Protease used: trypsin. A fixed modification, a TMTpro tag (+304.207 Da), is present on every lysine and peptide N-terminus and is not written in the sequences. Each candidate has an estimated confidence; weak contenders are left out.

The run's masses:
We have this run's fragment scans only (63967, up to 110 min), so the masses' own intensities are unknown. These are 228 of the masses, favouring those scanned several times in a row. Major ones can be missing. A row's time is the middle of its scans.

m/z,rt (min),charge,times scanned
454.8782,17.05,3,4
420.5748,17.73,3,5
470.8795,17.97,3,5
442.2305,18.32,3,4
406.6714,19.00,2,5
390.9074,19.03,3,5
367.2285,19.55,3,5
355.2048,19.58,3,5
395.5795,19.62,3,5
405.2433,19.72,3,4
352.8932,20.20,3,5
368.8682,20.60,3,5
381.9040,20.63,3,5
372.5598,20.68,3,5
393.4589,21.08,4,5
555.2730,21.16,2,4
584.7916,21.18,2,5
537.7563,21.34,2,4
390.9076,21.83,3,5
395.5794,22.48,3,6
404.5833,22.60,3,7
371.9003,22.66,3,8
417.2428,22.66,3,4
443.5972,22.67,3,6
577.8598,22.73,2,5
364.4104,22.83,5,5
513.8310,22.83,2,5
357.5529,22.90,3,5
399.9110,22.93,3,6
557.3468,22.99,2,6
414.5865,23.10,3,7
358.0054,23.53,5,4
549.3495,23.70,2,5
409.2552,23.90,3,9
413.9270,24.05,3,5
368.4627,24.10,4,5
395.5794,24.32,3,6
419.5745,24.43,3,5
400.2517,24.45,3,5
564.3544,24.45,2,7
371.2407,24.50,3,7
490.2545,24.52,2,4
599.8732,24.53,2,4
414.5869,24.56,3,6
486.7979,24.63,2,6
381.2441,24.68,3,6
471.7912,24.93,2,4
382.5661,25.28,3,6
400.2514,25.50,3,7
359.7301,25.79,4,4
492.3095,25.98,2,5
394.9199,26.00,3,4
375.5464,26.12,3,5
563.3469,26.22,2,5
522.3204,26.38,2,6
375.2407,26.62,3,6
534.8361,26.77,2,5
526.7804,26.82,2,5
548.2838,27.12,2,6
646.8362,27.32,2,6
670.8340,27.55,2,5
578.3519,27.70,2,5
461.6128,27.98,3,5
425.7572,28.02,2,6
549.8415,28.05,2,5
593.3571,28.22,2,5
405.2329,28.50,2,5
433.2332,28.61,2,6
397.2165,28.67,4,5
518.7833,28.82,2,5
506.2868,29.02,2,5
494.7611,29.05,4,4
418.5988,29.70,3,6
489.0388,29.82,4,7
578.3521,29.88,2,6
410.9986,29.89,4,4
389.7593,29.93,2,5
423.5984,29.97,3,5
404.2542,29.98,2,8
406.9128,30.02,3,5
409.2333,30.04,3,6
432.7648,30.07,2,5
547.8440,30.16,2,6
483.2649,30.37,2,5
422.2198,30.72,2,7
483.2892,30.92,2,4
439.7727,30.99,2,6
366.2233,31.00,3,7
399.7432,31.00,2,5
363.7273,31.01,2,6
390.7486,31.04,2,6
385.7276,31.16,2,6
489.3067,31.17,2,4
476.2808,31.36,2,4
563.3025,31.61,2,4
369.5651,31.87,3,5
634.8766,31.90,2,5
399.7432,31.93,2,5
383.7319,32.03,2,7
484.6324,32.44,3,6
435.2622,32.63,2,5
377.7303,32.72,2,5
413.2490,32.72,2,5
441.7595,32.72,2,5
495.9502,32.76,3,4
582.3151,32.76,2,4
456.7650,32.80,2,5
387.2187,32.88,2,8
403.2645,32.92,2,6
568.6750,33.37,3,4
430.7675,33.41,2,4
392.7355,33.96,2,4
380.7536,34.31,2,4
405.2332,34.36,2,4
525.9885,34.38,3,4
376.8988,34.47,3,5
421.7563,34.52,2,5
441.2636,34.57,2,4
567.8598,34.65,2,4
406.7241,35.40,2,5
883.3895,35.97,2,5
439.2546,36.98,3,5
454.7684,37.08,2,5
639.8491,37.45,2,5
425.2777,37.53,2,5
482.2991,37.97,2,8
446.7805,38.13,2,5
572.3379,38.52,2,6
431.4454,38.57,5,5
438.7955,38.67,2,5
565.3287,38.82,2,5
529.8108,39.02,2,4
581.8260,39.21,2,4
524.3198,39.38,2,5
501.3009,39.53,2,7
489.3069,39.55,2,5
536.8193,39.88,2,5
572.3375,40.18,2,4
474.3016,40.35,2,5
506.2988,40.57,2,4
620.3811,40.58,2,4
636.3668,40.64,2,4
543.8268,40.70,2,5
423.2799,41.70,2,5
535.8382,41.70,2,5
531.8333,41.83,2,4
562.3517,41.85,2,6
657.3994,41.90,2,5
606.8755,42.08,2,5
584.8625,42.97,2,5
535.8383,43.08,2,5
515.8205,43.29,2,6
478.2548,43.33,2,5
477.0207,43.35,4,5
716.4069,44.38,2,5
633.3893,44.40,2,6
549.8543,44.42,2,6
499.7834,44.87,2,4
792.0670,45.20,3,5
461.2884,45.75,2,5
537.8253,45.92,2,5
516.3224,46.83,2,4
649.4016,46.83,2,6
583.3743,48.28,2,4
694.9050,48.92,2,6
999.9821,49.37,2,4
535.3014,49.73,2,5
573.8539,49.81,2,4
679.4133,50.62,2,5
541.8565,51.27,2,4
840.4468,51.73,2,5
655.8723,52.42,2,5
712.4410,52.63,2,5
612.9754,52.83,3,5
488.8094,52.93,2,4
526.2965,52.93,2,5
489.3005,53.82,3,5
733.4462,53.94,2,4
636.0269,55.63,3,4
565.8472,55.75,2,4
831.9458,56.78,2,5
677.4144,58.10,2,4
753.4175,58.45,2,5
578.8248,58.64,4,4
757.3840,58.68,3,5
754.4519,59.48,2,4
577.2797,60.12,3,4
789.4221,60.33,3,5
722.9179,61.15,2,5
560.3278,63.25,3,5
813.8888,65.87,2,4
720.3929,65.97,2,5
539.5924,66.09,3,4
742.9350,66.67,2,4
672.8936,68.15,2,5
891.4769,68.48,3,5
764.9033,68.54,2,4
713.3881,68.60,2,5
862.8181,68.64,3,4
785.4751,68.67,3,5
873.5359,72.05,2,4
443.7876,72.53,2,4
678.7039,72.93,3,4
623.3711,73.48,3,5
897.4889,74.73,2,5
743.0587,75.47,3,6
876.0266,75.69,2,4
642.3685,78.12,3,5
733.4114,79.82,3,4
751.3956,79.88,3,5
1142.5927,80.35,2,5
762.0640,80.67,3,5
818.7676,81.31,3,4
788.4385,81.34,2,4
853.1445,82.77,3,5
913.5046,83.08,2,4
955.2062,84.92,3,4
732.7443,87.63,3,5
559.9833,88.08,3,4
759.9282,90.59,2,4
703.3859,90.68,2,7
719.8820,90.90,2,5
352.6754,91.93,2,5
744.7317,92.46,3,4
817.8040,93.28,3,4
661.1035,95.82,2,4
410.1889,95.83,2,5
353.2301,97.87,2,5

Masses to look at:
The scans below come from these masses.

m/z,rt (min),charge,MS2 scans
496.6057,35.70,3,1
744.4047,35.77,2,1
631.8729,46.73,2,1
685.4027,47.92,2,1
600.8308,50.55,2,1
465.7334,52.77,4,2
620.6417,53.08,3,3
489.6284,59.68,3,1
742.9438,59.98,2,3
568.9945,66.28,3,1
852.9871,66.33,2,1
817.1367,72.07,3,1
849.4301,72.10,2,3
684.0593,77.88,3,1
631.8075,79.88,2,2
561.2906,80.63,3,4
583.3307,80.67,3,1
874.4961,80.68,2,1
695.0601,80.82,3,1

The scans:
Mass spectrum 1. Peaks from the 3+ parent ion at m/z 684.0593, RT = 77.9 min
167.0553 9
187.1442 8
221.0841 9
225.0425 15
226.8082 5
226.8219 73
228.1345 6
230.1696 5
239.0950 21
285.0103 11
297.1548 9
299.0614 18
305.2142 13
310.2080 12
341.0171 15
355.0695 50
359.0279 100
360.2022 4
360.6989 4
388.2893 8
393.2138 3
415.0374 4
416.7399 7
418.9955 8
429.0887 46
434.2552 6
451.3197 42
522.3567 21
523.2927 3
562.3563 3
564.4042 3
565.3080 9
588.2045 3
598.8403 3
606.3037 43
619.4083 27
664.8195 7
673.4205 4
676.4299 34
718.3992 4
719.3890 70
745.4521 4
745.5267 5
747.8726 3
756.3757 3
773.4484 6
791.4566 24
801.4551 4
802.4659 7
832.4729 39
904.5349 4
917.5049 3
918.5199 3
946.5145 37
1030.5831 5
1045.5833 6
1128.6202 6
Interpreted peaks: 451.3197 = y1+, 522.3567 = y2+, 619.4083 = y3+, 310.2080 = y3++, 676.4299 = y4+, 791.4566 = y5+, 904.5349 = y6+, 434.2552 = b1+, 606.3037 = b3+, 719.3890 = b4+, 832.4729 = b5+, 946.5145 = b6+, 1045.5833 = b7+, 773.4484 = y5-H2O+, 1128.6202 = b8-H2O+, 918.5199 = a6+, 228.1345 = int(LN), 305.2142 = tag ion
Assignment: EGDLLNVTLDGPAK (high)

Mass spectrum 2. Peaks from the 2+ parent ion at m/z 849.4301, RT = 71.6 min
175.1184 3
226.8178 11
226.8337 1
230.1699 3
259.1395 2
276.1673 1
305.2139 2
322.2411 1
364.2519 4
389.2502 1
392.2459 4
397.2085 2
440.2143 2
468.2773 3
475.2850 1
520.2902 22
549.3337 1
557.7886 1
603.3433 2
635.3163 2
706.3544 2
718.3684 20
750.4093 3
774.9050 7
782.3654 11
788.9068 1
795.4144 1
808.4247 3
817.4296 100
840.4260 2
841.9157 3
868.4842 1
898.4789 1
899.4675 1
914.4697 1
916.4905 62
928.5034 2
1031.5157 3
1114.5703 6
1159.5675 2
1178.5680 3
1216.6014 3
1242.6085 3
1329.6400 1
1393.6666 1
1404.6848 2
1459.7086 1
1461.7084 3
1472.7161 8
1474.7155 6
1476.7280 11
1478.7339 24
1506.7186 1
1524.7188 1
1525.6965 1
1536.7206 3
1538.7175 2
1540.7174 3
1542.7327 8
Interpreted peaks: 175.1184 = y1+, 276.1673 = y2+, 389.2502 = y3+, 520.2902 = y4+, 635.3163 = y5+, 706.3544 = y6+, 916.4905 = y8+, 1031.5157 = y9+, 1159.5675 = y10+, 392.2459 = b1+, 782.3654 = b4+, 1178.5680 = b8+, 259.1395 = y2-NH3+, 898.4789 = y8-H2O+, 899.4675 = y8-NH3+, 1242.6085 = y11-CH4SO+, 475.2850 = b2-CH4SO+, 603.3433 = b3-CH4SO+, 718.3684 = b4-CH4SO+, 928.5034 = b6-CH4SO+, 1114.5703 = b8-CH4SO+, 1404.6848 = b10-H2O+, 1506.7186 = b11-NH3+, 364.2519 = a1+, 817.4296 = parent-CH4SO++, 840.4260 = parent-H2O++, 397.2085 = int(DPIA), 305.2139 = tag ion
Assignment: SM[Oxidation]QDPIADMLTR (high)

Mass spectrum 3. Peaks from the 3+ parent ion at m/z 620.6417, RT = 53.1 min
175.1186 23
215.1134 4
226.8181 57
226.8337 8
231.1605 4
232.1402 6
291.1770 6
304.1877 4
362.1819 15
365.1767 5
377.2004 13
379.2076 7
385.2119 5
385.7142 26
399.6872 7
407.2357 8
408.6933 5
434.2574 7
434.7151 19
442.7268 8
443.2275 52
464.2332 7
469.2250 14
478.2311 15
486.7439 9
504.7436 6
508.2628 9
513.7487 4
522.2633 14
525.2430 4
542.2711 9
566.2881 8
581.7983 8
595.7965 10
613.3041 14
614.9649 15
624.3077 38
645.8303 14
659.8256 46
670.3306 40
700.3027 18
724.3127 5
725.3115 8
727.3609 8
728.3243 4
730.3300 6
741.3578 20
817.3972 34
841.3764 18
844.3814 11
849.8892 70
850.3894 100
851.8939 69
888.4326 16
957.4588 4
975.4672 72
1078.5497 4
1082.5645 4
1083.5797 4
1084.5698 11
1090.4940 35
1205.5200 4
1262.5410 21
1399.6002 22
Interpreted peaks: 175.1186 = y1+, 232.1402 = y2+, 379.2076 = y3+, 542.2711 = y4+, 613.3041 = y5+, 670.3306 = y6+, 817.3972 = y7+, 888.4326 = y8+, 975.4672 = y9+, 1090.4940 = y10+, 1205.5200 = y11+, 1262.5410 = y12+, 1399.6002 = y13+, 700.3027 = y13++, 231.1605 = b1++, 385.7142 = b4++, 443.2275 = b5++, 486.7439 = b6++, 522.2633 = b7++, 595.7965 = b8++, 624.3077 = b9++, 659.8256 = b10++, 741.3578 = b11++, 215.1134 = y2-NH3+, 362.1819 = y3-NH3+, 525.2430 = y4-NH3+, 957.4588 = y9-H2O+, 291.1770 = b2-NH3++, 377.2004 = b4-NH3++, 434.7151 = b5-NH3++, 478.2311 = b6-NH3++, 513.7487 = b7-NH3++, 614.9649 = parent-NH3+++
Assignment: RHGDDSAFGAYFGR (high)

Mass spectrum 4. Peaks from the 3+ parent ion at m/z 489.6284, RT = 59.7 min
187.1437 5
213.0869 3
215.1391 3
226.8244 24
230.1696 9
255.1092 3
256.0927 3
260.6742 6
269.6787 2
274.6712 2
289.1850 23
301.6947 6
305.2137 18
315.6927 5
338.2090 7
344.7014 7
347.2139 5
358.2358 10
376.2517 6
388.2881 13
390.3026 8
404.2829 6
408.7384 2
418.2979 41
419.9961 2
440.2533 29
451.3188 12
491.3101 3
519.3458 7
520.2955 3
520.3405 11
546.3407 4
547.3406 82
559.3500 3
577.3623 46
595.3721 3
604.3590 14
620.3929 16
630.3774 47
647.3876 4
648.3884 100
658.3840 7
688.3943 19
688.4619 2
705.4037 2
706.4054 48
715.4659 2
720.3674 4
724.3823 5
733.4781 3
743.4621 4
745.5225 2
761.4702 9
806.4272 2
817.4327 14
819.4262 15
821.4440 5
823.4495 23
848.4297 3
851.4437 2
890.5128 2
Interpreted peaks: 451.3188 = y1+, 520.3405 = y2+, 260.6742 = y2++, 577.3623 = y3+, 289.1850 = y3++, 706.4054 = y4+, 418.2979 = b1+, 547.3406 = b2+, 648.3884 = b3+, 761.4702 = b4+, 890.5128 = b5+, 559.3500 = y3-H2O+, 688.3943 = y4-H2O+, 344.7014 = y4-H2O++, 630.3774 = b3-H2O+, 743.4621 = b4-H2O+, 390.3026 = a1+, 519.3458 = a2+, 620.3929 = a3+, 733.4781 = a4+, 187.1437 = int(TI-CO), 215.1391 = int(TI), 256.0927 = int(EGS[Dehydrated]), 305.2137 = tag ion
Assignment: LETIEGS[Dehydrated]K (fairly high)

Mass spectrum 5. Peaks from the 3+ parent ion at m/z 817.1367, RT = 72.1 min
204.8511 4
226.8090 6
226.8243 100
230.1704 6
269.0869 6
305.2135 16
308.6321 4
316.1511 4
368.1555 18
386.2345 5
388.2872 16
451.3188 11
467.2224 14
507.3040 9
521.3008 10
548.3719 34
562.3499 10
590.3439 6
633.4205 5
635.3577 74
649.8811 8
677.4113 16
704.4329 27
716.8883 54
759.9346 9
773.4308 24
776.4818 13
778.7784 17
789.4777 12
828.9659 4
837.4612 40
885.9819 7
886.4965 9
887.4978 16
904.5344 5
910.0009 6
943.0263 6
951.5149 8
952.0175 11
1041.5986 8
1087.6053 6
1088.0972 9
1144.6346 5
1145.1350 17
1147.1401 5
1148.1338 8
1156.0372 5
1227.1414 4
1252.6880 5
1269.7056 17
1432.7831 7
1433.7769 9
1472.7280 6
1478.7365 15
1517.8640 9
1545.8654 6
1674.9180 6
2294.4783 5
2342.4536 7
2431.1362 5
Interpreted peaks: 548.3719 = y2+, 677.4113 = y3+, 776.4818 = y4+, 904.5344 = y5+, 1041.5986 = b7+, 521.3008 = b7++, 1269.7056 = b9+, 635.3577 = b9++, 1432.7831 = b10+, 716.8883 = b10++, 1545.8654 = b11+, 773.4308 = b11++, 837.4612 = b12++, 951.5149 = b14++, 1252.6880 = b9-NH3+, 1517.8640 = a11+, 562.3499 = int(EK), 789.4777 = int(QVEK), 305.2135 = tag ion, 952.0175 = b14++ M+1, 1433.7769 = b10+ M+1
Assignment: GRPTPVELDYIQVEKP (fairly high)

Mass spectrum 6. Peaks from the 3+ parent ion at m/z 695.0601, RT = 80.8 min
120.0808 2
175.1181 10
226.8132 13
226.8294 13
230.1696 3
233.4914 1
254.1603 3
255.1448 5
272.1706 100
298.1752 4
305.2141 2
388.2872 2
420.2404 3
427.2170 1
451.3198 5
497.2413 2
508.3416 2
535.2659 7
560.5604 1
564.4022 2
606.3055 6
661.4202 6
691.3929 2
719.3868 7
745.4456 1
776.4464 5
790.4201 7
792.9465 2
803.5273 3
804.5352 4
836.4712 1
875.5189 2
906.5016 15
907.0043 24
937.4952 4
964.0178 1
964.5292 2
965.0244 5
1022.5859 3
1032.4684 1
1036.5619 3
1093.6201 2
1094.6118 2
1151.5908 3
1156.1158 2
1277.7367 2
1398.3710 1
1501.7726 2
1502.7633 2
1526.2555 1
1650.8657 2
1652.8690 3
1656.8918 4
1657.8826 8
Interpreted peaks: 175.1181 = y1+, 272.1706 = y2+, 420.2404 = b1+, 535.2659 = b2+, 606.3055 = b3+, 719.3868 = b4+, 790.4201 = b5+, 937.4952 = b6+, 1036.5619 = b7+, 1151.5908 = b8+, 906.5016 = b11++, 254.1603 = y2-H2O+, 255.1448 = y2-NH3+, 691.3929 = a4+, 661.4202 = int(DKI), 776.4464 = int(DKID), 120.0808 = imm. F, 305.2141 = tag ion, 907.0043 = b11++ M+1
Assignment: DDALAFVDKIDPR (high)

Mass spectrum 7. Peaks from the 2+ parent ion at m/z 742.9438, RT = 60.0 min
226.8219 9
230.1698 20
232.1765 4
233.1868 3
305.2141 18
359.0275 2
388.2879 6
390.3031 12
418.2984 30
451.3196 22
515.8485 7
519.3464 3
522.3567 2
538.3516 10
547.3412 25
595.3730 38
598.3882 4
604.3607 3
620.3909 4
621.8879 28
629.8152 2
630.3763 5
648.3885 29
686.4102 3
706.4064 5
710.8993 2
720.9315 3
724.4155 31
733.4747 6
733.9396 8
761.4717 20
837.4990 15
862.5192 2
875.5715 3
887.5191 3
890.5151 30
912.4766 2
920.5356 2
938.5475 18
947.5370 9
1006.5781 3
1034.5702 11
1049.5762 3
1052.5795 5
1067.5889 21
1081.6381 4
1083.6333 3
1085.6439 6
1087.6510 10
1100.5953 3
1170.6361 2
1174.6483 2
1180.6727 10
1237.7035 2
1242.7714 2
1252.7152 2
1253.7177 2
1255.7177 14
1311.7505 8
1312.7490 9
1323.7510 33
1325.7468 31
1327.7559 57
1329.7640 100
Relative to scan 4, the neutral mass is about 18.01 Da heavier. Recurring here: that scan's b1+, b2+, b3+, b4+, b5+ and y1+. Shifted by that mass: that scan's y2+ to 538.3516, y3+ to 595.3730, y4+ to 724.4155.
Interpreted peaks: 451.3196 = y1+, 538.3516 = y2+, 595.3730 = y3+, 724.4155 = y4+, 837.4990 = y5+, 938.5475 = y6+, 1067.5889 = y7+, 418.2984 = b1+, 547.3412 = b2+, 648.3885 = b3+, 761.4717 = b4+, 890.5151 = b5+, 947.5370 = b6+, 1034.5702 = b7+, 706.4064 = y4-H2O+, 920.5356 = y6-H2O+, 1049.5762 = y7-H2O+, 630.3763 = b3-H2O+, 390.3031 = a1+, 519.3464 = a2+, 620.3909 = a3+, 733.4747 = a4+, 862.5192 = a5+, 1006.5781 = a7+, 733.9396 = parent-H2O++, 305.2141 = tag ion
Assignment: LETIEGSK (high)

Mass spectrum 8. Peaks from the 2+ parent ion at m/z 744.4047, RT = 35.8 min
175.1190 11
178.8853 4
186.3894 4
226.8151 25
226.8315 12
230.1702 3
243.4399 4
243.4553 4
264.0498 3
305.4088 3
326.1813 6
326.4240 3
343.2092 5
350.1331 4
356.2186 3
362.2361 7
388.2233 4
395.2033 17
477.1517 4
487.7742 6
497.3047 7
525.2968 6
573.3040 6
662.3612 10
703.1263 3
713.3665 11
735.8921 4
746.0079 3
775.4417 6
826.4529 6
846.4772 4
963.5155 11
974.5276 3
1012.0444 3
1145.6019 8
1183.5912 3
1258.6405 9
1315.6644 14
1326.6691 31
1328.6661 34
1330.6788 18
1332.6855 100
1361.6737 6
Interpreted peaks: 175.1190 = y1+, 343.2092 = y3+, 713.3665 = y7+, 826.4529 = y8+, 963.5155 = y9+, 362.2361 = b1+, 525.2968 = b2+, 662.3612 = b3+, 775.4417 = b4+, 846.4772 = b5+, 974.5276 = b6+, 487.7742 = b6++, 1145.6019 = b8+, 573.3040 = b8++, 326.1813 = y3-NH3+, 497.3047 = a2+, 735.8921 = parent-NH3++
Assignment: GYHLAQGNAPR (medium) or GYHLAQGNPAR (very low)

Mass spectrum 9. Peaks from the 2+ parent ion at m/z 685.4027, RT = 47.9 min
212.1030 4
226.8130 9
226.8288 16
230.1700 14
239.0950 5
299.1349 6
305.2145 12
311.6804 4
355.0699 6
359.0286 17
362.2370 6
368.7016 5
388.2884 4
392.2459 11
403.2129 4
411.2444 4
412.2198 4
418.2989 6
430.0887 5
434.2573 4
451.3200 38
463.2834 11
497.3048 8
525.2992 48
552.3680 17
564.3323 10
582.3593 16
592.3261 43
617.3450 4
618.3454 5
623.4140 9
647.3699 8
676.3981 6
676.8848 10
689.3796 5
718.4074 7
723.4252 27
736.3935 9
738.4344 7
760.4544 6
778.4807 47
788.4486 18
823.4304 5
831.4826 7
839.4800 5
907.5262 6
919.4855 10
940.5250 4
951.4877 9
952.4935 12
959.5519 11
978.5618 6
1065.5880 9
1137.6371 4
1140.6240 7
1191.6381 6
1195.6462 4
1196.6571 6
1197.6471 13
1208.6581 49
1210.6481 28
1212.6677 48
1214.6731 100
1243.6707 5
Interpreted peaks: 451.3200 = y1+, 582.3593 = y2+, 778.4807 = y4+, 907.5262 = y5+, 978.5618 = y6+, 392.2459 = b1+, 463.2834 = b2+, 592.3261 = b3+, 689.3796 = b4+, 788.4486 = b5+, 919.4855 = b6+, 564.3323 = a3+, 760.4544 = a5+, 676.3981 = parent-H2O++, 676.8848 = parent-NH3++, 305.2145 = tag ion
Assignment: SAEPVMK (high)
Further peaks fit a co-eluting peptide: GYPNSQYTTDATK [z=3] - 525.2992 = b2+, 552.3680 = y2+, 736.3935 = b4+, 738.4344 = y4+, 823.4304 = b5+, 839.4800 = y5+, 940.5250 = y6+, 951.4877 = b6+

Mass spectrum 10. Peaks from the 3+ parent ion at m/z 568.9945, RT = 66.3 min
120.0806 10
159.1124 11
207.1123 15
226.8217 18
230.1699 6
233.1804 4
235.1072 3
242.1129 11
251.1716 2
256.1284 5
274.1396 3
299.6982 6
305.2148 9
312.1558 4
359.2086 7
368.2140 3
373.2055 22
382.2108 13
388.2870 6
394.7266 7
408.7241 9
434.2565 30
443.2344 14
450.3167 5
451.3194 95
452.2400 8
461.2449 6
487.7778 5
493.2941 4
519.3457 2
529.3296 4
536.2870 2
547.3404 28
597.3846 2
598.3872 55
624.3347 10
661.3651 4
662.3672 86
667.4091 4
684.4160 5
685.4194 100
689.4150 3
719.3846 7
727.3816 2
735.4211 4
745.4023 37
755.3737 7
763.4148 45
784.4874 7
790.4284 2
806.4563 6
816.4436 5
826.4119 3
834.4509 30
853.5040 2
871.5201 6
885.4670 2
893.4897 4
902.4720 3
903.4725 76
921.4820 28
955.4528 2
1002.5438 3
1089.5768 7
Interpreted peaks: 451.3194 = y1+, 598.3872 = y2+, 299.6982 = y2++, 685.4194 = y3+, 784.4874 = y4+, 871.5201 = y5+, 434.2565 = b1+, 547.3404 = b2+, 662.3672 = b3+, 763.4148 = b4+, 834.4509 = b5+, 921.4820 = b6+, 667.4091 = y3-H2O+, 853.5040 = y5-H2O+, 529.3296 = b2-H2O+, 745.4023 = b4-H2O+, 816.4436 = b5-H2O+, 903.4725 = b6-H2O+, 1002.5438 = b7-H2O+, 1089.5768 = b8-H2O+, 519.3457 = a2+, 735.4211 = a4+, 806.4563 = a5+, 893.4897 = a6+, 207.1123 = int(SF-CO), 235.1072 = int(SF), 256.1284 = int(SVS-H2O), 274.1396 = int(SVS), 120.0806 = imm. F, 305.2148 = tag ion
Assignment: ELDTASVSFK (high)

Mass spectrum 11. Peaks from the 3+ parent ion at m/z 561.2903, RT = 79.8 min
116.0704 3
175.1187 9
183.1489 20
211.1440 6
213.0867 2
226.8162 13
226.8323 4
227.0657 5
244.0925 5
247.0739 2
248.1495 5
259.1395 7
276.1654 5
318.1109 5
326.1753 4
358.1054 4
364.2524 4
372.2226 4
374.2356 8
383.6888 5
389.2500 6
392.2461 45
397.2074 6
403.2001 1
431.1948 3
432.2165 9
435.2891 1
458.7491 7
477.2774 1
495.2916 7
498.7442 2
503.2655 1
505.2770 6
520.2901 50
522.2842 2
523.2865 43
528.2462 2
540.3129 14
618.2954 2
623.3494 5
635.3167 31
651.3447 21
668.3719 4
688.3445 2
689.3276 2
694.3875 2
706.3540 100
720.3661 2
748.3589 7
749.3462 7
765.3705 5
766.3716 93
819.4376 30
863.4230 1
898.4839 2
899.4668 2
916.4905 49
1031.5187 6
Compared with scan 2, the neutral mass is about 16.00 Da lighter. Recurring here: that scan's y1+, y2+, y3+, y4+, y5+, y6+, y8+ and y9+. Shifted by that mass: scan 2's b4+ to 766.3716.
Interpreted peaks: 175.1187 = y1+, 276.1654 = y2+, 389.2500 = y3+, 520.2901 = y4+, 635.3167 = y5+, 706.3540 = y6+, 819.4376 = y7+, 916.4905 = y8+, 458.7491 = y8++, 1031.5187 = y9+, 392.2461 = b1+, 523.2865 = b2+, 651.3447 = b3+, 766.3716 = b4+, 863.4230 = b5+, 259.1395 = y2-NH3+, 372.2226 = y3-NH3+, 503.2655 = y4-NH3+, 618.2954 = y5-NH3+, 688.3445 = y6-H2O+, 689.3276 = y6-NH3+, 898.4839 = y8-H2O+, 899.4668 = y8-NH3+, 505.2770 = b2-H2O+, 748.3589 = b4-H2O+, 749.3462 = b4-NH3+, 364.2524 = a1+, 495.2916 = a2+, 623.3494 = a3+, 183.1489 = int(PI-CO), 211.1440 = int(PI), 213.0867 = int(DP), 244.0925 = int(QD), 247.0739 = int(DM), 318.1109 = int(ADM), 397.2074 = int(DPIA), 431.1948 = int(IADM), 528.2462 = int(PIADM)
Assignment: SMQDPIADMLTR (high)

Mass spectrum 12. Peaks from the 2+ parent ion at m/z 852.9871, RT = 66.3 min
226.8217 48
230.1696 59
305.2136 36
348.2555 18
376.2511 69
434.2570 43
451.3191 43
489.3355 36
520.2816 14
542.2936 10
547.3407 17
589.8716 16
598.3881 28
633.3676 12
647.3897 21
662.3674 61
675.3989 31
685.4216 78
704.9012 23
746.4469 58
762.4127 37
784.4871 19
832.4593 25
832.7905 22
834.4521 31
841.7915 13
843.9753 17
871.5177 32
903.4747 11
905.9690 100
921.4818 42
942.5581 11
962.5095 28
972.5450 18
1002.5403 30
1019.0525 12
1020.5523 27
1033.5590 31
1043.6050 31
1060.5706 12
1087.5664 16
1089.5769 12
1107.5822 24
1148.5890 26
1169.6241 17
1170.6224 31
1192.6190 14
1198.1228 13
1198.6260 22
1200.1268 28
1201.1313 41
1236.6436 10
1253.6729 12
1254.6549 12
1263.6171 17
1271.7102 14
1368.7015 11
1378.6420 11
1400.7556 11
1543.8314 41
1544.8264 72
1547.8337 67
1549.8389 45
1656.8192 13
Same neutral mass as scan 10, at another charge and at about the same time. The peaks in common include scan 10's b3+, b5+, b6+, y1+, y2+, y3+, y4+ and y5+.
Interpreted peaks: 451.3191 = y1+, 598.3881 = y2+, 685.4216 = y3+, 784.4871 = y4+, 871.5177 = y5+, 942.5581 = y6+, 1043.6050 = y7+, 1271.7102 = y9+, 434.2570 = b1+, 547.3407 = b2+, 662.3674 = b3+, 834.4521 = b5+, 921.4818 = b6+, 1020.5523 = b7+, 1107.5822 = b8+, 1254.6549 = b9+, 903.4747 = b6-H2O+, 1002.5403 = b7-H2O+, 1089.5769 = b8-H2O+, 1236.6436 = b9-H2O+, 843.9753 = parent-H2O++, 305.2136 = tag ion
Assignment: ELDTASVSFK (high)

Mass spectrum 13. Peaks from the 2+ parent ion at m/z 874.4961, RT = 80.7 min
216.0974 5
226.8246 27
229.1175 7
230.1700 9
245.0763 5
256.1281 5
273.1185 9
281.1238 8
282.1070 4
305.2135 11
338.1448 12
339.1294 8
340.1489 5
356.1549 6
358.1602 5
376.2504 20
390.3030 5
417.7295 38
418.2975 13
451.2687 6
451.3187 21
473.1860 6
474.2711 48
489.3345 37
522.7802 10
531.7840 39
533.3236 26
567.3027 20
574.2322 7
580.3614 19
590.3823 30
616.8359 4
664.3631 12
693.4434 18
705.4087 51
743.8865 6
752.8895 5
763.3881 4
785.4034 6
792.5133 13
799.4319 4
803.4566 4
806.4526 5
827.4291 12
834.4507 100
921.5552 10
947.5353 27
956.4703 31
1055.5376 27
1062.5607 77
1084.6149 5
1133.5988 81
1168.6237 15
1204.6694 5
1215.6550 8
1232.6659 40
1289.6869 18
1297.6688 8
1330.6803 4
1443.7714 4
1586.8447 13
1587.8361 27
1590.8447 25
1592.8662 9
Interpreted peaks: 451.3187 = y1+, 580.3614 = y2+, 693.4434 = y3+, 792.5133 = y4+, 921.5552 = y5+, 1084.6149 = y6+, 1215.6550 = y7+, 1330.6803 = y8+, 418.2975 = b1+, 533.3236 = b2+, 664.3631 = b3+, 827.4291 = b4+, 956.4703 = b5+, 1055.5376 = b6+, 1168.6237 = b7+, 1297.6688 = b8+, 390.3030 = a1+, 799.4319 = a4+, 305.2135 = tag ion
Assignment: LDMYEVIEK (high)

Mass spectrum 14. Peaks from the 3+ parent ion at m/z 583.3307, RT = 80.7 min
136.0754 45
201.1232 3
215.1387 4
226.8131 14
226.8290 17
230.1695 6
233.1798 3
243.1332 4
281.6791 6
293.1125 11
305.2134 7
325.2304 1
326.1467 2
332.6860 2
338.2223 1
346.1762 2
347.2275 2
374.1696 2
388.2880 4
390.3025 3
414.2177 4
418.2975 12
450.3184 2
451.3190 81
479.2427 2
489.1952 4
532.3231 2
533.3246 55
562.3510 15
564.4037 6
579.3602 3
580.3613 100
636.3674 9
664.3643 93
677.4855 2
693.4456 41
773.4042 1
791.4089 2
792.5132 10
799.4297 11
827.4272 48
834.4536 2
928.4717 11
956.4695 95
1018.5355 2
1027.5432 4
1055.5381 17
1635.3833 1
The same neutral mass as scan 13, in a different charge state and at about the same time. The peaks in common include scan 13's b3+, b4+, b5+, b6+, y1+, y2+, y3+ and y4+.
Interpreted peaks: 451.3190 = y1+, 580.3613 = y2+, 693.4456 = y3+, 347.2275 = y3++, 792.5132 = y4+, 418.2975 = b1+, 533.3246 = b2+, 664.3643 = b3+, 827.4272 = b4+, 956.4695 = b5+, 1055.5381 = b6+, 562.3510 = y2-H2O+, 281.6791 = y2-H2O++, 338.2223 = y3-H2O++, 390.3025 = a1+, 636.3674 = a3+, 799.4297 = a4+, 928.4717 = a5+, 1027.5432 = a6+, 215.1387 = int(IE-CO), 243.1332 = int(IE), 293.1125 = int(YE), 136.0754 = imm. Y, 305.2134 = tag ion
Assignment: LDMYEVIEK (high)

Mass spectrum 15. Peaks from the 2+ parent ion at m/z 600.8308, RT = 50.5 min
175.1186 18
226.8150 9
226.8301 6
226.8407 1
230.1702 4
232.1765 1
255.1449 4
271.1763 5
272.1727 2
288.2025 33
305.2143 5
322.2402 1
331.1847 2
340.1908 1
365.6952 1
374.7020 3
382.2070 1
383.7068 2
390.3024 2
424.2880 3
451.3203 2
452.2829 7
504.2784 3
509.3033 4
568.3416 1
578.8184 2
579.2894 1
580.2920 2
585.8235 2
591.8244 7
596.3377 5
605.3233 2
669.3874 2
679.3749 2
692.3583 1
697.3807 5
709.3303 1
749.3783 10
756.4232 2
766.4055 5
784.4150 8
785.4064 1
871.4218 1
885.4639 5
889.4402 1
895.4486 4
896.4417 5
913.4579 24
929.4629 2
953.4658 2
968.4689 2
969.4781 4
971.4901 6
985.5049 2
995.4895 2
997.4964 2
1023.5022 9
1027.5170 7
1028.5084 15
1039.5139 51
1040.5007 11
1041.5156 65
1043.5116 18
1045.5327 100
Interpreted peaks: 175.1186 = y1+, 288.2025 = y2+, 504.2784 = y4+, 605.3233 = y5+, 692.3583 = y6+, 749.3783 = y7+, 452.2829 = b1+, 509.3033 = b2+, 596.3377 = b3+, 697.3807 = b4+, 784.4150 = b5+, 913.4579 = b6+, 271.1763 = y2-NH3+, 679.3749 = b4-H2O+, 766.4055 = b5-H2O+, 895.4486 = b6-H2O+, 424.2880 = a1+, 568.3416 = a3+, 669.3874 = a4+, 756.4232 = a5+, 885.4639 = a6+, 591.8244 = parent-H2O++, 305.2143 = tag ion
Assignment: FGSTSELR (high)

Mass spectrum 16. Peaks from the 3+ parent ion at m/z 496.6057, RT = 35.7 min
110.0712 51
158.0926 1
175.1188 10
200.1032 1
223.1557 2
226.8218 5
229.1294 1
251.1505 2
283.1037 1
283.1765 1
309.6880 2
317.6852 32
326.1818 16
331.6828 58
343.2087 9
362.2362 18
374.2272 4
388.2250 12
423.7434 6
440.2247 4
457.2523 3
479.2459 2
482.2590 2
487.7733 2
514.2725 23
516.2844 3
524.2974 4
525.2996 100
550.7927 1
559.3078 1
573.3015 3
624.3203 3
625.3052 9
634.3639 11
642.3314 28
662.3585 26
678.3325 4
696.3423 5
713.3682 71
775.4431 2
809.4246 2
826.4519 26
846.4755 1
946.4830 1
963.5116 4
Interpreted peaks: 175.1188 = y1+, 343.2087 = y3+, 457.2523 = y4+, 229.1294 = y4++, 514.2725 = y5+, 642.3314 = y6+, 713.3682 = y7+, 826.4519 = y8+, 963.5116 = y9+, 482.2590 = y9++, 362.2362 = b1+, 525.2996 = b2+, 662.3585 = b3+, 331.6828 = b3++, 775.4431 = b4+, 388.2250 = b4++, 846.4755 = b5+, 423.7434 = b5++, 487.7733 = b6++, 516.2844 = b7++, 573.3015 = b8++, 158.0926 = y1-NH3+, 326.1818 = y3-NH3+, 440.2247 = y4-NH3+, 625.3052 = y6-NH3+, 696.3423 = y7-NH3+, 809.4246 = y8-NH3+, 946.4830 = y9-NH3+, 634.3639 = a3+, 200.1032 = int(AQ), 223.1557 = int(HL-CO), 251.1505 = int(HL), 110.0712 = imm. H
Assignment: GYHLAQGNPAR (fairly high)

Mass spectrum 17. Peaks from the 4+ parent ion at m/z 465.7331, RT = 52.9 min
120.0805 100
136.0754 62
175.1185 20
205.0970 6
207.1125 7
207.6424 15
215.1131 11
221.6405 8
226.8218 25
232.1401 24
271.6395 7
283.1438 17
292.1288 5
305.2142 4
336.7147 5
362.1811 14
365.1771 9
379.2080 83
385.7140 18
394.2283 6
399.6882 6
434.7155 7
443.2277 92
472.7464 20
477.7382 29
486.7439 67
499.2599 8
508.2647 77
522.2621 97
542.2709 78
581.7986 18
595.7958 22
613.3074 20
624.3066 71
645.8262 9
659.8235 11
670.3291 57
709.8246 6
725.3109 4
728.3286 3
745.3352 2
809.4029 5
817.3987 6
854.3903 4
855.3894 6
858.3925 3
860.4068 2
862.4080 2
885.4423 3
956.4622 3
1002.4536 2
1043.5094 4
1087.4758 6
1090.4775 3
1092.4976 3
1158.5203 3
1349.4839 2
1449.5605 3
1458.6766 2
The same neutral mass as scan 3, in a different charge state and at about the same time. Shared peaks include scan 3's b10++, y1+, y2+, y3+, y4+, y5+, y6+ and y7+.
Interpreted peaks: 175.1185 = y1+, 232.1401 = y2+, 379.2080 = y3+, 542.2709 = y4+, 271.6395 = y4++, 613.3074 = y5+, 670.3291 = y6+, 817.3987 = y7+, 385.7140 = b4++, 885.4423 = b5+, 443.2277 = b5++, 486.7439 = b6++, 1043.5094 = b7+, 522.2621 = b7++, 595.7958 = b8++, 624.3066 = b9++, 659.8235 = b10++, 215.1131 = y2-NH3+, 362.1811 = y3-NH3+, 434.7155 = b5-NH3++, 477.7382 = b6-H2O++, 205.0970 = int(FG), 292.1288 = int(GAY), 120.0805 = imm. F, 136.0754 = imm. Y, 305.2142 = tag ion
Assignment: RHGDDSAFGAYFGR (high)

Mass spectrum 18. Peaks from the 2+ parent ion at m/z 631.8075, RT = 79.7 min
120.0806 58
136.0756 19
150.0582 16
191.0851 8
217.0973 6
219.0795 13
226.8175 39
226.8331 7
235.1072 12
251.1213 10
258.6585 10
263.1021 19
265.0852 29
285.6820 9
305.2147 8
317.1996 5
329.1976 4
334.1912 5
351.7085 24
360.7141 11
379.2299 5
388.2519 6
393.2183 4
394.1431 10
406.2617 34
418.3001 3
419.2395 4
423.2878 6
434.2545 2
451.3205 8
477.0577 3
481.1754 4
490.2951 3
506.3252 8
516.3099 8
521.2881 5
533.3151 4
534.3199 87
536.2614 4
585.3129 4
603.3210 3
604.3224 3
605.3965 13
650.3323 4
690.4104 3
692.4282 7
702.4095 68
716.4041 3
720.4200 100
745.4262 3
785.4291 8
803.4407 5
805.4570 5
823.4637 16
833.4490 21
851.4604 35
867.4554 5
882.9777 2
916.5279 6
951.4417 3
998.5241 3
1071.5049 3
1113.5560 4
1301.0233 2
Interpreted peaks: 150.0582 = y1+, 265.0852 = y2+, 406.2617 = b1+, 534.3199 = b2+, 720.4200 = b4+, 851.4604 = b5+, 998.5241 = b6+, 1113.5560 = b7+, 394.1431 = y3-H2O+, 516.3099 = b2-H2O+, 702.4095 = b4-H2O+, 833.4490 = b5-H2O+, 506.3252 = a2+, 605.3965 = a3+, 692.4282 = a4+, 823.4637 = a5+, 191.0851 = int(SM-CO), 219.0795 = int(SM), 235.1072 = int(FD-CO), 263.1021 = int(FD), 481.1754 = int(SMFD), 120.0806 = imm. F, 305.2147 = tag ion
Assignment: TQVSMFDM (high)

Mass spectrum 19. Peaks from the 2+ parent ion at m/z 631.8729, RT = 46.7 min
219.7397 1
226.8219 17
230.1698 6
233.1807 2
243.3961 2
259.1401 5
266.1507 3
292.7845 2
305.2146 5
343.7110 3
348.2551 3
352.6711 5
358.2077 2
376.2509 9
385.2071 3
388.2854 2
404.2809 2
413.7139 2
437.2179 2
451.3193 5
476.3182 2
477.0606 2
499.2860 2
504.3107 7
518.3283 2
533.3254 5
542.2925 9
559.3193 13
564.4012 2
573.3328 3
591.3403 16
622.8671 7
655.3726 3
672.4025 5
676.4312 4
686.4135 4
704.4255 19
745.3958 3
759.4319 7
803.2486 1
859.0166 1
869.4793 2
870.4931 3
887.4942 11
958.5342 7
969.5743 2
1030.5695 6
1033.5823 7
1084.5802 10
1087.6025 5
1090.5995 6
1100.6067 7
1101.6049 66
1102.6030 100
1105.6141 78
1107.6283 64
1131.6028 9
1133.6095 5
Interpreted peaks: 559.3193 = y5+, 672.4025 = y6+, 759.4319 = y7+, 887.4942 = y8+, 376.2509 = b1+, 504.3107 = b2+, 591.3403 = b3+, 704.4255 = b4+, 259.1401 = y2-NH3+, 358.2077 = y3-NH3+, 542.2925 = y5-NH3+, 655.3726 = y6-NH3+, 869.4793 = y8-H2O+, 573.3328 = b3-H2O+, 686.4135 = b4-H2O+, 870.4931 = b6-H2O+, 969.5743 = b7-H2O+, 348.2551 = a1+, 476.3182 = a2+, 676.4312 = a4+, 622.8671 = parent-H2O++, 385.2071 = int(SLPS), 305.2146 = tag ion
Assignment: AQSLPSVTR (high)

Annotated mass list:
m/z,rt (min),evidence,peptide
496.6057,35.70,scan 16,GYHLAQGNPAR
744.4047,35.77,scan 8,GYHLAQGNAPR (uncertain)
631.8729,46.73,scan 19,AQSLPSVTR
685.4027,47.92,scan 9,SAEPVMK
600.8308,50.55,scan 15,FGSTSELR
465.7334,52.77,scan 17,RHGDDSAFGAYFGR
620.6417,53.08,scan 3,RHGDDSAFGAYFGR
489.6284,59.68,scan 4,LETIEGS[Dehydrated]K
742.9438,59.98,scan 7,LETIEGSK
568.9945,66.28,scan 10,ELDTASVSFK
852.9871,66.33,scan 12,ELDTASVSFK
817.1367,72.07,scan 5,GRPTPVELDYIQVEKP
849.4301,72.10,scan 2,SM[Oxidation]QDPIADMLTR
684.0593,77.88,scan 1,EGDLLNVTLDGPAK
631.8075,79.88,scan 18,TQVSMFDM
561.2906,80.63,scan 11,SMQDPIADMLTR
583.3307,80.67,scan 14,LDMYEVIEK
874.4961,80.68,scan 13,LDMYEVIEK
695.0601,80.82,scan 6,DDALAFVDKIDPR